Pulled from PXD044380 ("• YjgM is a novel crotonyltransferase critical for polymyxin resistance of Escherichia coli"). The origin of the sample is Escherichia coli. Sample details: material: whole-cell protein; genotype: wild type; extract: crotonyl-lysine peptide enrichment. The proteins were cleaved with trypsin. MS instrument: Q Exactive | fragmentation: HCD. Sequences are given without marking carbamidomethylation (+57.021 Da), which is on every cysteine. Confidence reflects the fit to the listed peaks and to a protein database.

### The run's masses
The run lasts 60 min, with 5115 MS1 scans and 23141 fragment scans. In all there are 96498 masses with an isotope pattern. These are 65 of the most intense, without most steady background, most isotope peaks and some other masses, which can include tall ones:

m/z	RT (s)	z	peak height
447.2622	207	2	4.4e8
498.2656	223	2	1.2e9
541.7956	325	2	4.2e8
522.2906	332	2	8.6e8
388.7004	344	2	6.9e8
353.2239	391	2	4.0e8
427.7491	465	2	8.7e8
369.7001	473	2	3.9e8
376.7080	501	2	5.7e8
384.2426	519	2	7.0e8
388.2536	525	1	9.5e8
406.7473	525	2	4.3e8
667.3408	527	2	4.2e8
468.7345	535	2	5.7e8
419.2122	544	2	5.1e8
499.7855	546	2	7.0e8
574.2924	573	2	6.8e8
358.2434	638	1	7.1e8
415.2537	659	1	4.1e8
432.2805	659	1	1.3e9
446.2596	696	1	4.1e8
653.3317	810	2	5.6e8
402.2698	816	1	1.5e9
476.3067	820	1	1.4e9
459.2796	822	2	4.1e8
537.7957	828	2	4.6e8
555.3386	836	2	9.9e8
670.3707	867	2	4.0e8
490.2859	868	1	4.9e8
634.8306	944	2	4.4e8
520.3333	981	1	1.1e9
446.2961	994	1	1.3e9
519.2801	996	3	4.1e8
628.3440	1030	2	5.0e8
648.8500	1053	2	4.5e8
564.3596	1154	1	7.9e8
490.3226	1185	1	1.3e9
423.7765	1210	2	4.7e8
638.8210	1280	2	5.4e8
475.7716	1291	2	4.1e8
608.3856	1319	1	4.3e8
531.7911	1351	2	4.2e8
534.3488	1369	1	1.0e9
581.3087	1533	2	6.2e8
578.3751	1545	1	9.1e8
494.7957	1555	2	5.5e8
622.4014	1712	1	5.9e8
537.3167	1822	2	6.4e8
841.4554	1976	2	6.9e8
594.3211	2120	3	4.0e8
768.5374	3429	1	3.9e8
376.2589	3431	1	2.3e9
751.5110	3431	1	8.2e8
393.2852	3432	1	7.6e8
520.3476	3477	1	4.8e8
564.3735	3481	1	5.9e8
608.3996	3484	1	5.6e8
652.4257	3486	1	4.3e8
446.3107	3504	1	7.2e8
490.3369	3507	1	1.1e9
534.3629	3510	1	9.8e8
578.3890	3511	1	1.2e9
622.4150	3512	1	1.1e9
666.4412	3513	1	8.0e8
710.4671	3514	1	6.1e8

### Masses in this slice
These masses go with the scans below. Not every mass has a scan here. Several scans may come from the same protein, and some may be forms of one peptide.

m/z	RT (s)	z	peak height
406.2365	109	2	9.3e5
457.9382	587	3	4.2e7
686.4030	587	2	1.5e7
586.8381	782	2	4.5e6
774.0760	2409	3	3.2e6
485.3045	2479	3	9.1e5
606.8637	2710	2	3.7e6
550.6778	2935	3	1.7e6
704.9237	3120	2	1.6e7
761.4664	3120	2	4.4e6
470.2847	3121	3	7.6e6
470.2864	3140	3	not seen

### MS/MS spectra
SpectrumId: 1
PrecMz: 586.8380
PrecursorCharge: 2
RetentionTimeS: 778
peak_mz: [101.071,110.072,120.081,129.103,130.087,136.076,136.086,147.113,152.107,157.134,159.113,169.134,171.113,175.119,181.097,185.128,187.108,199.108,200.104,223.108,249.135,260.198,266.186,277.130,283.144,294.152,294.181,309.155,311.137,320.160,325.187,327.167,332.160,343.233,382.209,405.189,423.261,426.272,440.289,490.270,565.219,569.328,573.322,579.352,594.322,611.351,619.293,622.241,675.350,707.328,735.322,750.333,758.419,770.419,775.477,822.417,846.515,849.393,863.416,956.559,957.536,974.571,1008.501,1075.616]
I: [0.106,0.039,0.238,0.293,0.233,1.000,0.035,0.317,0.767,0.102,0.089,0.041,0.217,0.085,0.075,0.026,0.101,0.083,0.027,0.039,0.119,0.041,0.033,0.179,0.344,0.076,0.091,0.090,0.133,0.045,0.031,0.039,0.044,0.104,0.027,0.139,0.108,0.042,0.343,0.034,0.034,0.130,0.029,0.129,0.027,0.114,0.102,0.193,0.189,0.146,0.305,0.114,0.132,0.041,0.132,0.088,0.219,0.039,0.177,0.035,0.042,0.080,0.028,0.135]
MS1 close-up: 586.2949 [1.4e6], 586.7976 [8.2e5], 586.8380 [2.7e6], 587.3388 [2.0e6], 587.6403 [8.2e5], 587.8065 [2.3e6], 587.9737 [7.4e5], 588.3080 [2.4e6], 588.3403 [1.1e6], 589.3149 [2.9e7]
Best match: PTQAK[Crotonyl]GVYIK
How sure: strong
Assigned peaks:
ion	m/z
y1	147.113
y2	260.198
y3	423.261
y5	579.352
y6	775.477
y7	846.515
y8	974.571
y9	1075.616
b2	199.108
b3	327.167
b5	594.322
y1-H2O	129.103
y1-NH3	130.087
y8-NH3	957.536
b2-H2O	181.097
b3-H2O	309.155
a2	171.113
int GVY	320.160
int AK[Crotonyl]G	325.187
imm(Q)	101.071
imm(Y)	136.076

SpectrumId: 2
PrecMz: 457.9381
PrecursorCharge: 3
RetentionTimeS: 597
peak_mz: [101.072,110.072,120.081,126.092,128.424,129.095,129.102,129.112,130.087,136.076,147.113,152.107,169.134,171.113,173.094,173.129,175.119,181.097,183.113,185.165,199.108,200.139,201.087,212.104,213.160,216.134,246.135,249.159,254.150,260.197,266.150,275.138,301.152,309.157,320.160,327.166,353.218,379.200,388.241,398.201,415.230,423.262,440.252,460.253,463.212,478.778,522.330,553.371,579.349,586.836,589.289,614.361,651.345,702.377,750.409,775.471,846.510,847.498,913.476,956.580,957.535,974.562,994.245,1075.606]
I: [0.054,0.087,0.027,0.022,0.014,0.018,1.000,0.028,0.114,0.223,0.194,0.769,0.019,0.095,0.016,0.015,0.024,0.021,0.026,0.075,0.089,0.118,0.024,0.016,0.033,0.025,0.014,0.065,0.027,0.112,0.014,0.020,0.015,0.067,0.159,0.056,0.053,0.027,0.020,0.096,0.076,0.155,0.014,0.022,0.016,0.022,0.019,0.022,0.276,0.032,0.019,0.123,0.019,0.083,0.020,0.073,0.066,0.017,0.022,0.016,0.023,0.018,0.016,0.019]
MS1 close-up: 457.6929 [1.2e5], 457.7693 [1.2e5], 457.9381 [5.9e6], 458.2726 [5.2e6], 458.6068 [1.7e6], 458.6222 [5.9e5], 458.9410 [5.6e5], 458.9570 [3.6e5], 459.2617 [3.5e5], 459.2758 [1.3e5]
Against scan 1, this peptide measures about 199.13 Da heavier. Recurring here: that scan's y1, y2, y3, y5, y6, y7, y8 and y9.
Best match: AKPTQAK[Crotonyl]GVYIK
How sure: very strong
Assigned peaks:
ion	m/z
y1	147.113
y2	260.197
y3	423.262
y4	522.330
y5	579.349
y6	775.471
y6++	388.241
y7	846.510
y8	974.562
y9	1075.606
y10++	586.836
b2	200.139
y1-H2O	129.102
y1-NH3	130.087
y8-NH3	957.535
b2-NH3	183.113
int TQA	301.152
int PTQ-H2O	309.157
int GVY	320.160
int PTQ	327.166
int K[Crotonyl]GV	353.218
int PTQA	398.201
int PTQAK[Crotonyl]G	651.345
imm(Q)	101.072
imm(Y)	136.076

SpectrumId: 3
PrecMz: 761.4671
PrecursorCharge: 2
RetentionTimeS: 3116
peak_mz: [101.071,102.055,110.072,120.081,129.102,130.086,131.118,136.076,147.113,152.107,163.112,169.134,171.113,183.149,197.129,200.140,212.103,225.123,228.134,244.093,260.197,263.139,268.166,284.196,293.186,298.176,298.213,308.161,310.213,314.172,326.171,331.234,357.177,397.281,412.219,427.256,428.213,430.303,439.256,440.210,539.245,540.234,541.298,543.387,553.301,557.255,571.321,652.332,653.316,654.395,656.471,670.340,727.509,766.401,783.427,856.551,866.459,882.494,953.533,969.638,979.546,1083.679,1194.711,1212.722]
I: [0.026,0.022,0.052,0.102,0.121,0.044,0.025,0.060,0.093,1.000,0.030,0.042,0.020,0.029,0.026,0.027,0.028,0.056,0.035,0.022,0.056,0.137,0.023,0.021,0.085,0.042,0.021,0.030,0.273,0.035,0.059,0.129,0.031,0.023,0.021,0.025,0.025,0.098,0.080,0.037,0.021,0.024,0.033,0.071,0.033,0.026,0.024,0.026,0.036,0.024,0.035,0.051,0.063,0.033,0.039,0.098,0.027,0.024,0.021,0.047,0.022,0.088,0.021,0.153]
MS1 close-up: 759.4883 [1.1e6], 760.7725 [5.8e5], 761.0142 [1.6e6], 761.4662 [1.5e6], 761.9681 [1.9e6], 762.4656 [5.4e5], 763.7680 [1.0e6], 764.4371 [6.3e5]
Best match: LK[Crotonyl]ENLEALLVALK
How sure: very strong
Assigned peaks:
ion	m/z
y1	147.113
y2	260.197
y3	331.234
y4	430.303
y5	543.387
y6	656.471
y7	727.509
y8	856.551
y9	969.638
y10	1083.679
y11	1212.722
b2	310.213
b3	439.256
b4	553.301
b7	866.459
b8	979.546
y1-H2O	129.102
y1-NH3	130.086
y11-H2O	1194.711
b2-NH3	293.186
int LVA	284.196
int ALL	298.213
int LEA	314.172
int ENL	357.177
int ALLV	397.281
int LEAL	427.256
int NLEA	428.213
imm(E)	102.055

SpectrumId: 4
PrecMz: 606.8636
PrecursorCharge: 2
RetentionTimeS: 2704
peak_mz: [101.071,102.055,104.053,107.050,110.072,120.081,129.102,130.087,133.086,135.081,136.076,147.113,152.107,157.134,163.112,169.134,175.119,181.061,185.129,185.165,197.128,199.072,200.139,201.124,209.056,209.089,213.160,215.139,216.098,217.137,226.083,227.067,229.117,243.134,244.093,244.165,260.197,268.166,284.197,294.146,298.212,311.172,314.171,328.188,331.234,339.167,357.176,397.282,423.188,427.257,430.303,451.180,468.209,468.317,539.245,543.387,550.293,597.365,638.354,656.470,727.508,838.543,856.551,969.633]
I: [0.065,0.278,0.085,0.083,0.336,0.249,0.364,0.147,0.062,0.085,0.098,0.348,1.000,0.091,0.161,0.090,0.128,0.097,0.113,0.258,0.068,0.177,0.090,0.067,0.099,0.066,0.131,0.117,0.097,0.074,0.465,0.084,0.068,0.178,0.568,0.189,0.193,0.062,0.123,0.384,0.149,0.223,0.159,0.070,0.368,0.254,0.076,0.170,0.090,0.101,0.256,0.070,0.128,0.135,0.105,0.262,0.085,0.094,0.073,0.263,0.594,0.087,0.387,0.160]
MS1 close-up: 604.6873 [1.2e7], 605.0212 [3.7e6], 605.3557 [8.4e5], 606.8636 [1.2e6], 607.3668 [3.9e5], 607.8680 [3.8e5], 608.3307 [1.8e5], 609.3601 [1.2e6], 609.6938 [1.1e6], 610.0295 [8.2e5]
Against scan 3, the neutral mass is about 309.21 Da lighter. Shared peaks include that scan's y2, y3, y4, y5, y6, y7, y8 and y9. Shifted by that mass: scan 3's b4 to 244.093 (b2 here).
Best match: ENLEALLVALK
How sure: very strong
Assigned peaks:
ion	m/z
y1	147.113
y2	260.197
y3	331.234
y4	430.303
y5	543.387
y6	656.470
y7	727.508
y8	856.551
y9	969.633
b2	244.093
b3	357.176
y1-H2O	129.102
y1-NH3	130.087
y8-H2O	838.543
b2-H2O	226.083
b2-NH3	227.067
b3-H2O	339.167
b4-H2O	468.209
b5-H2O	539.245
a1	102.055
a2	216.098
int AL-CO	157.134
int AL	185.129
int LV-CO	185.165
int LV	213.160
int LE-CO	215.139
int LE	243.134
int LVA	284.197
int ALL	298.212
int LEA	314.171
int ALLV	397.282
int LEAL	427.257

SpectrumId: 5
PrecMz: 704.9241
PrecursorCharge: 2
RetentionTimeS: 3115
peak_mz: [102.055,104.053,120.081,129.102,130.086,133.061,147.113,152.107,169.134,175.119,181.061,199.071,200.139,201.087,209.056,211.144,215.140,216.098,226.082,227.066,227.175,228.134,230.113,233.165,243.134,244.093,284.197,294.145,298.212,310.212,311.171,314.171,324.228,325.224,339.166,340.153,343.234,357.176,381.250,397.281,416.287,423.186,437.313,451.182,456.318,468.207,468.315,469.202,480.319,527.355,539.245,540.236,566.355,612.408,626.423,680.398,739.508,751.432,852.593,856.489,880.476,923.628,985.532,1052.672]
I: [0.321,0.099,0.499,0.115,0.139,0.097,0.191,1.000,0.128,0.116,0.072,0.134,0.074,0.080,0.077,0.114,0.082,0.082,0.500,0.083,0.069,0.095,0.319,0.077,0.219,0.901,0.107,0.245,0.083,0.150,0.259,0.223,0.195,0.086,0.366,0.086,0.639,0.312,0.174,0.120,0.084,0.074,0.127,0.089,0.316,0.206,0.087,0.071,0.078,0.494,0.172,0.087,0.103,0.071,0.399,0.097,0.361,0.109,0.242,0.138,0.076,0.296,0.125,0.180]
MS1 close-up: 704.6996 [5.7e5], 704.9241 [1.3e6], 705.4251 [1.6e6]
Compared with scan 4, the neutral mass is about 196.12 Da heavier. Shared peaks include that scan's b2, b3 and y1. Shifted by that mass: scan 4's y2 to 456.318 (y3 here), y3 to 527.355 (y4 here), y4 to 626.423 (y5 here), y5 to 739.508 (y6 here), y6 to 852.593 (y7 here).
Best match: ENLEALLVALK[Crotonyl]K
How sure: very strong
Assigned peaks:
ion	m/z
y1	147.113
y2	343.234
y3	456.318
y4	527.355
y5	626.423
y6	739.508
y7	852.593
y8	923.628
y9	1052.672
b2	244.093
b3	357.176
y1-H2O	129.102
y1-NH3	130.086
y2-H2O	325.224
b2-H2O	226.082
b2-NH3	227.066
b3-H2O	339.166
b3-NH3	340.153
b4-H2O	468.207
b5-H2O	539.245
a1	102.055
a2	216.098
int NL-CO	200.139
int EA	201.087
int LE-CO	215.140
int LL	227.175
int NL	228.134
int LE	243.134
int LVA	284.197
int ALL	298.212
int LK[Crotonyl]	310.212
int LEA	314.171
int ALK[Crotonyl]	381.250
int ALLV	397.281
int VALK[Crotonyl]	480.319

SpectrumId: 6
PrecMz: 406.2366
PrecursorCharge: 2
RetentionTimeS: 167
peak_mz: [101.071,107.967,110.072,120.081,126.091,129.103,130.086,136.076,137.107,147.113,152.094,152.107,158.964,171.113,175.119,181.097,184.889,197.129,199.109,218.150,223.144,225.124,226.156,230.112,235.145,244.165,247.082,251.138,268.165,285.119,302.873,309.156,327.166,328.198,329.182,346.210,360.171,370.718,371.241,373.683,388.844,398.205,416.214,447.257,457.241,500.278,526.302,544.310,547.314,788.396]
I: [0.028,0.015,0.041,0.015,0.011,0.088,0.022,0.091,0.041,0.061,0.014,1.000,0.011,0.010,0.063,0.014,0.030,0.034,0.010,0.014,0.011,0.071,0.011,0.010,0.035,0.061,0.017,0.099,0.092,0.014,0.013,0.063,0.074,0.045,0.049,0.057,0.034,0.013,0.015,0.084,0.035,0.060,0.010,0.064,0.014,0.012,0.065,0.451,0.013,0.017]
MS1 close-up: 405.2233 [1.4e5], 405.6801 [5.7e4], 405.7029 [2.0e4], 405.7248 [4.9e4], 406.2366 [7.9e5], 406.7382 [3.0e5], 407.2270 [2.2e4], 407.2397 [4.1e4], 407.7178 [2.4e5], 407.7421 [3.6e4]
Best match: AK[Crotonyl]PTQAK
How sure: very strong
Assigned peaks:
ion	m/z
y1	147.113
y2	218.150
y3	346.210
y4	447.257
y5	544.310
y6++	370.718
b2	268.165
y1-H2O	129.103
y1-NH3	130.086
y3-H2O	328.198
y3-NH3	329.182
y5-H2O	526.302
b2-NH3	251.138
b4-NH3++	225.124
int PTQ-H2O	309.156
int PTQ	327.166
int PTQA	398.205
imm(Q)	101.071

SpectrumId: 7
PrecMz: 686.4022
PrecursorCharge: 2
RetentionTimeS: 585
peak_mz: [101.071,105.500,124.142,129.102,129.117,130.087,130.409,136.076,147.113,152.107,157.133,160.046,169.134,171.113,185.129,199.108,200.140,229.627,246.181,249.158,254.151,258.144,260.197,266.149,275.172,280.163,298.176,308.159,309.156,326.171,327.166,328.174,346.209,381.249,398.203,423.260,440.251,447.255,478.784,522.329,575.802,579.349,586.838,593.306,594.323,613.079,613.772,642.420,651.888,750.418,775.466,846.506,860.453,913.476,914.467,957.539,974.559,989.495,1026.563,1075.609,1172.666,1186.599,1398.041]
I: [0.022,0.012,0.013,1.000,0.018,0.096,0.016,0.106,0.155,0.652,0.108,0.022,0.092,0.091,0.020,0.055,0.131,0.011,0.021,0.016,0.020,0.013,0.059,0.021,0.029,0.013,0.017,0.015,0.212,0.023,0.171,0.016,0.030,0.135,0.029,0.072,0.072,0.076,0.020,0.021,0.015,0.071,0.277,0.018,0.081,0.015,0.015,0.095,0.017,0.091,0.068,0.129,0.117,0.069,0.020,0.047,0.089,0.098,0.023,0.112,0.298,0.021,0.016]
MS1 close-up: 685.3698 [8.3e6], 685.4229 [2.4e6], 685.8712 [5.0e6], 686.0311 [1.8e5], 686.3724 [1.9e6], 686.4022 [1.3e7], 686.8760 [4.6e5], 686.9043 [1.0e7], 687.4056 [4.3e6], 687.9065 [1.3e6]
Same neutral mass as scan 2, at another charge and at about the same time. The peaks in common include that scan's y3, y4, y5, y6, y7, y8, y9 and y10++.
Best match: AKPTQAK[Crotonyl]GVYIK
How sure: very strong
Assigned peaks:
ion	m/z
y1	147.113
y2	260.197
y3	423.260
y4	522.329
y5	579.349
y6	775.466
y7	846.506
y8	974.559
y9	1075.609
y10	1172.666
y10++	586.838
b2	200.140
y1-H2O	129.102
y1-NH3	130.087
y8-NH3	957.539
b3-NH3	280.163
int PTQ-H2O	309.156
int PTQ	327.166
int PTQA	398.203
int PTQAK[Crotonyl]	594.323
imm(Q)	101.071
imm(Y)	136.076

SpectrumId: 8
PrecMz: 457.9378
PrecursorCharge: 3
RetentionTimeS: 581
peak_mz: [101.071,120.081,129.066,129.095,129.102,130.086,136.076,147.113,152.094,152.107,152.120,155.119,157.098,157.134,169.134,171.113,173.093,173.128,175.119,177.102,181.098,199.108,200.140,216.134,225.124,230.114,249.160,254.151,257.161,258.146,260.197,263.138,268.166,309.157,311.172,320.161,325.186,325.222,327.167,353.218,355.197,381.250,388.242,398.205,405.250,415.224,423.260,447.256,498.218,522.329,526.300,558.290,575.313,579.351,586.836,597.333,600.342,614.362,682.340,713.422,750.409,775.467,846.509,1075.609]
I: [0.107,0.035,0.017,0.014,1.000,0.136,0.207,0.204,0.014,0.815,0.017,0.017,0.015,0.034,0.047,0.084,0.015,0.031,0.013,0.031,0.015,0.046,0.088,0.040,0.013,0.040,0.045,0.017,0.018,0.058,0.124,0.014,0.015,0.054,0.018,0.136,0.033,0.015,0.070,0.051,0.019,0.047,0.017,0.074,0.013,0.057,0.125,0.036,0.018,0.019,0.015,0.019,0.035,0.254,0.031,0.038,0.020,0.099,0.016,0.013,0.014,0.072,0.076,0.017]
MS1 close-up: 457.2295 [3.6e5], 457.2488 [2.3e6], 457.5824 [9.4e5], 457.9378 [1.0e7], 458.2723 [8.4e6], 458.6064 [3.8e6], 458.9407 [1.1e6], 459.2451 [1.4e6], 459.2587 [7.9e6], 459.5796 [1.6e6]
Same precursor as scan 2 and at about the same time. Recurring here: scan 2's y3, y4, y5, y6, y6++, y7, y9 and y10++.
Best match: AKPTQAK[Crotonyl]GVYIK
How sure: very strong
Assigned peaks:
ion	m/z
y1	147.113
y2	260.197
y3	423.260
y4	522.329
y5	579.351
y6	775.467
y6++	388.242
y7	846.509
y9	1075.609
y10++	586.836
b2	200.140
b5	526.300
b6	597.333
y1-H2O	129.102
y1-NH3	130.086
y3-H2O	405.250
int PTQ-H2O	309.157
int GVY	320.161
int AK[Crotonyl]G	325.186
int PTQ	327.167
int K[Crotonyl]GV	353.218
int PTQA	398.205
imm(Q)	101.071
imm(Y)	136.076

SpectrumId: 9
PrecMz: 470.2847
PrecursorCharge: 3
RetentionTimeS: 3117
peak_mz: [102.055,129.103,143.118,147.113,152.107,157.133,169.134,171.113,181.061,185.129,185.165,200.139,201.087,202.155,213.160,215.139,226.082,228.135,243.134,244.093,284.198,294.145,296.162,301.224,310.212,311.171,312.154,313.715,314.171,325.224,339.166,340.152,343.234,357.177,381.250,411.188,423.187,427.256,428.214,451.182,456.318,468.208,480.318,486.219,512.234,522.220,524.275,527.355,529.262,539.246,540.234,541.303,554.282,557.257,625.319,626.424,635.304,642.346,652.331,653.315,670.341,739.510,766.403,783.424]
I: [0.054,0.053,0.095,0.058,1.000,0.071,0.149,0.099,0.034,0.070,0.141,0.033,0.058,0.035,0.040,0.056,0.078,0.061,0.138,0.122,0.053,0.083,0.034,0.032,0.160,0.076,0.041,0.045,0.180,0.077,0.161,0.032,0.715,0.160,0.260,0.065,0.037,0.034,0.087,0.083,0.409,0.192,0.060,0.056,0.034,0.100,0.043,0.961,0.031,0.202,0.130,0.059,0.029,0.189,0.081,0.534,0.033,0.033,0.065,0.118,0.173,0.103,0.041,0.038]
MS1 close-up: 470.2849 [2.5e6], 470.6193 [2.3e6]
The same neutral mass as scan 5, in a different charge state and at about the same time. Shared peaks include scan 5's b2, b3, y1, y2, y3, y4, y5 and y6.
Best match: ENLEALLVALK[Crotonyl]K
How sure: strong
Assigned peaks:
ion	m/z
y1	147.113
y2	343.234
y3	456.318
y4	527.355
y5	626.424
y5++	313.715
y6	739.510
b2	244.093
b3	357.177
b4	486.219
b5	557.257
b6	670.341
b7	783.424
y1-H2O	129.103
y2-H2O	325.224
b2-H2O	226.082
b3-H2O	339.166
b3-NH3	340.152
b4-H2O	468.208
b5-H2O	539.246
b5-NH3	540.234
b6-H2O	652.331
b6-NH3	653.315
b7-NH3	766.403
a1	102.055
a5	529.262
a6	642.346
int VA-CO	143.118
int AL-CO	157.133
int VA	171.113
int AL	185.129
int LV-CO	185.165
int NL-CO	200.139
int EA	201.087
int LV	213.160
int LE-CO	215.139
int NL	228.135
int LE	243.134
int LVA	284.198
int LEA-H2O	296.162
int LK[Crotonyl]	310.212
int LEA	314.171
int ALK[Crotonyl]	381.250
int LEAL	427.256
int NLEA	428.214
int VALK[Crotonyl]	480.318

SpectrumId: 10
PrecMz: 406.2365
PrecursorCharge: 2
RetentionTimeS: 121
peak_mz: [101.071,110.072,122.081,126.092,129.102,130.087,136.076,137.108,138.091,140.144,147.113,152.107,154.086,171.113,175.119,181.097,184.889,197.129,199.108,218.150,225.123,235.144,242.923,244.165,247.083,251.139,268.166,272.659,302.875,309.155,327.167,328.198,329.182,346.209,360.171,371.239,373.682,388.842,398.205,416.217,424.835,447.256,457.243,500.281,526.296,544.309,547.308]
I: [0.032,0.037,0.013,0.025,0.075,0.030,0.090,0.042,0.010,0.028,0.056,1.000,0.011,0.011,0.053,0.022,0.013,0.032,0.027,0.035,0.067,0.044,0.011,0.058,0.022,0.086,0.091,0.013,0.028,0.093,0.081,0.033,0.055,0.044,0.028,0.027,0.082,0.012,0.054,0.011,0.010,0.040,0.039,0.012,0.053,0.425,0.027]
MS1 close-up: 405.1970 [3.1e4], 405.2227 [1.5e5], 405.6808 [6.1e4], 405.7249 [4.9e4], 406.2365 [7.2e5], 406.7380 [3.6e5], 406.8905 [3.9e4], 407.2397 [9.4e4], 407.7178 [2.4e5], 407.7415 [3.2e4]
The same precursor as scan 6. Shared peaks include scan 6's b2, y1, y2, y3, y4 and y5.
Best match: AK[Crotonyl]PTQAK
How sure: very strong
Assigned peaks:
ion	m/z
y1	147.113
y2	218.150
y3	346.209
y4	447.256
y5	544.309
y5++	272.659
b2	268.166
y1-H2O	129.102
y1-NH3	130.087
y3-H2O	328.198
y3-NH3	329.182
y5-H2O	526.296
b2-NH3	251.139
b4-NH3++	225.123
int PTQ-H2O	309.155
int PTQ	327.167
int PTQA	398.205
imm(Q)	101.071

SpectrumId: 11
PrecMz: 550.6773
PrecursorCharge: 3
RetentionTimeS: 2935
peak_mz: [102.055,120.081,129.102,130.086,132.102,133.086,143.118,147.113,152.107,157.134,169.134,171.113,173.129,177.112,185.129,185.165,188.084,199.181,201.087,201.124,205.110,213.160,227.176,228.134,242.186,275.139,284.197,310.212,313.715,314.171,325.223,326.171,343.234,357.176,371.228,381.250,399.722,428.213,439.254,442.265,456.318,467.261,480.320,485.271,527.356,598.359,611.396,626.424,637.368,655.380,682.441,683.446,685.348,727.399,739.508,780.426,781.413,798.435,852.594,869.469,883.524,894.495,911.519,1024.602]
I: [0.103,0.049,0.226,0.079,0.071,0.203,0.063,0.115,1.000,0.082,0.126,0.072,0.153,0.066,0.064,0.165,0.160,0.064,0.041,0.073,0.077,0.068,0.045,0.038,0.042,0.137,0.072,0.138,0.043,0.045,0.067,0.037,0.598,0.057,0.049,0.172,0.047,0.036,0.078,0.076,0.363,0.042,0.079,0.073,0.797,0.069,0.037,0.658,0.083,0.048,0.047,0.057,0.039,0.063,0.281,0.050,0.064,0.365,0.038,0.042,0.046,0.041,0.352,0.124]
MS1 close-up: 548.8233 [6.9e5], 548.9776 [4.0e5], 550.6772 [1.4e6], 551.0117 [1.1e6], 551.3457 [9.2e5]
Against scan 5, this peptide measures about 241.18 Da heavier. Shared peaks include that scan's y1, y2, y3, y4, y5, y6 and y7. Shifted by that mass: that scan's b2 to 485.271 (b4 here), b3 to 598.359 (b5 here).
Best match: LKENLEALLVALK[Crotonyl]K
How sure: very strong
Assigned peaks:
ion	m/z
y1	147.113
y2	343.234
y3	456.318
y4	527.356
y5	626.424
y5++	313.715
y6	739.508
y7	852.594
b2	242.186
b3	371.228
b4	485.271
b5	598.359
b6	727.399
b7	798.435
b7++	399.722
b8	911.519
b9	1024.602
y1-H2O	129.102
y1-NH3	130.086
y2-H2O	325.223
b3-H2O++	177.112
b4-H2O	467.261
b7-H2O	780.426
b7-NH3	781.413
b8-NH3	894.495
a8	883.524
int VA-CO	143.118
int AL-CO	157.134
int VA	171.113
int AL	185.129
int LV-CO	185.165
int LL-CO	199.181
int EA	201.087
int LV	213.160
int LL	227.176
int NL	228.134
int LVA	284.197
int LK[Crotonyl]	310.212
int LEA	314.171
int ENL	357.176
int ALK[Crotonyl]	381.250
int NLEA	428.213
int VALK[Crotonyl]	480.320
imm(E)	102.055

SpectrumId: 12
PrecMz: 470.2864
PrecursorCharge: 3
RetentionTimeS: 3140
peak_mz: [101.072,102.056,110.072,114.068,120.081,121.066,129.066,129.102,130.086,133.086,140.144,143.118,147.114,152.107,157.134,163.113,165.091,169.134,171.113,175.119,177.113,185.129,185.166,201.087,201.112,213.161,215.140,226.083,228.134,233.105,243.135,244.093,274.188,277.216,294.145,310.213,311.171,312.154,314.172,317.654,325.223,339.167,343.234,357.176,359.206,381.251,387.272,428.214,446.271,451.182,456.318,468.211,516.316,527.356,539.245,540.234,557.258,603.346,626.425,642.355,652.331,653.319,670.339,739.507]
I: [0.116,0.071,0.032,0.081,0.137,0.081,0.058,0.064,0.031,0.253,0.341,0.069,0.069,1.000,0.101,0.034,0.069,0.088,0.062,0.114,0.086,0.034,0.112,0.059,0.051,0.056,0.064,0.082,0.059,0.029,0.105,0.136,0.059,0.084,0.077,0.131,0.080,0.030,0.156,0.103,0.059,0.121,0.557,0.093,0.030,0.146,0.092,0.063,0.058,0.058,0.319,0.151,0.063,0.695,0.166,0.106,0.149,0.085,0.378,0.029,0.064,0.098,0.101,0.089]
Same neutral mass as scan 5, in a different charge state and at about the same time. Recurring here: that scan's b2, b3, y1, y2, y3, y4, y5 and y6.
Best match: ENLEALLVALK[Crotonyl]K
How sure: very strong
Assigned peaks:
ion	m/z
y1	147.114
y2	343.234
y3	456.318
y4	527.356
y5	626.425
y6	739.507
b2	244.093
b3	357.176
b5	557.258
b6	670.339
y1-H2O	129.102
y1-NH3	130.086
y2-H2O	325.223
b2-H2O	226.083
b3-H2O	339.167
b4-H2O	468.211
b5-H2O	539.245
b5-NH3	540.234
b6-H2O	652.331
b6-NH3	653.319
a1	102.056
int VA-CO	143.118
int AL-CO	157.134
int VA	171.113
int AL	185.129
int LV-CO	185.166
int EA	201.087
int LV	213.161
int LE-CO	215.140
int NL	228.134
int LE	243.135
int LK[Crotonyl]	310.213
int LEA	314.172
int ALK[Crotonyl]	381.251
int NLEA	428.214

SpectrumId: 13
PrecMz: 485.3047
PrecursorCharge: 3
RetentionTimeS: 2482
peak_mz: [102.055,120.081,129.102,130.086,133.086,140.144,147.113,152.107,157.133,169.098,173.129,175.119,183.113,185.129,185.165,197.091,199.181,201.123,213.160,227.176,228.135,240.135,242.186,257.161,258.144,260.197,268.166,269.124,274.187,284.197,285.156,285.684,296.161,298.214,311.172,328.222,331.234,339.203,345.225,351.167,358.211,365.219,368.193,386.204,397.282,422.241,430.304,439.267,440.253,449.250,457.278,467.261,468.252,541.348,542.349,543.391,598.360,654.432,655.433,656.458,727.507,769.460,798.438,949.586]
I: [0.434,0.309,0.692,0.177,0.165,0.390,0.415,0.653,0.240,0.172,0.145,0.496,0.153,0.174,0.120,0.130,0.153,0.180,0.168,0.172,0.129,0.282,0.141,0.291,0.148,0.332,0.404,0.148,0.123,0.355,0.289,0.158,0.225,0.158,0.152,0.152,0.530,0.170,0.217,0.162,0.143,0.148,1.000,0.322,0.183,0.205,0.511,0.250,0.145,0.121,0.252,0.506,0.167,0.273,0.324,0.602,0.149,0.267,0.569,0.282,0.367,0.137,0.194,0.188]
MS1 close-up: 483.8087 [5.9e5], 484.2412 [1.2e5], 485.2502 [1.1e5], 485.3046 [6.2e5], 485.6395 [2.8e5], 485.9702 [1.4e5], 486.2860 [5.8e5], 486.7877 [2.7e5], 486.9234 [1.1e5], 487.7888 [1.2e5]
Compared with scan 3, the neutral mass is about 68.03 Da lighter. The peaks in common include that scan's y1, y2, y3, y4, y5 and y7. Moved by the same mass: that scan's b2 to 242.186, b7 to 798.438.
Best match: LKENLEALLVALK
How sure: very strong
Assigned peaks:
ion	m/z
y1	147.113
y2	260.197
y3	331.234
y4	430.304
y5	543.391
y7	727.507
y10++	542.349
b2	242.186
b5	598.360
b7	798.438
y1-H2O	129.102
y1-NH3	130.086
b4-H2O	467.261
b4-NH3	468.252
int LVA	284.197
int ALL	298.214
int ALLV	397.282
imm(E)	102.055

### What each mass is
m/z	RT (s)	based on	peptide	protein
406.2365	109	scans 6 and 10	AK[Crotonyl]PTQAK	rplA
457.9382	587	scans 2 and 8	AKPTQAK[Crotonyl]GVYIK	rplA
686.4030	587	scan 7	AKPTQAK[Crotonyl]GVYIK	rplA
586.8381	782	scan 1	PTQAK[Crotonyl]GVYIK	rplA
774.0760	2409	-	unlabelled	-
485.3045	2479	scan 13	LKENLEALLVALK	rplA
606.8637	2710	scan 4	ENLEALLVALK	rplA
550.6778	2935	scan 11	LKENLEALLVALK[Crotonyl]K	rplA
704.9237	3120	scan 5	ENLEALLVALK[Crotonyl]K	rplA
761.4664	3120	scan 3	LK[Crotonyl]ENLEALLVALK	rplA
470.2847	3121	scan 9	ENLEALLVALK[Crotonyl]K	rplA
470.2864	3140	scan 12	ENLEALLVALK[Crotonyl]K	rplA

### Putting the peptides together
- Scans 1, 2, 3, 4, 5, 6, 7, 8, 9, 10, 11, 12 and 13: 7 peptides of Large ribosomal subunit protein uL1 (rplA, P0A7L2). These scans cover residues 185-210 of its 234 residues.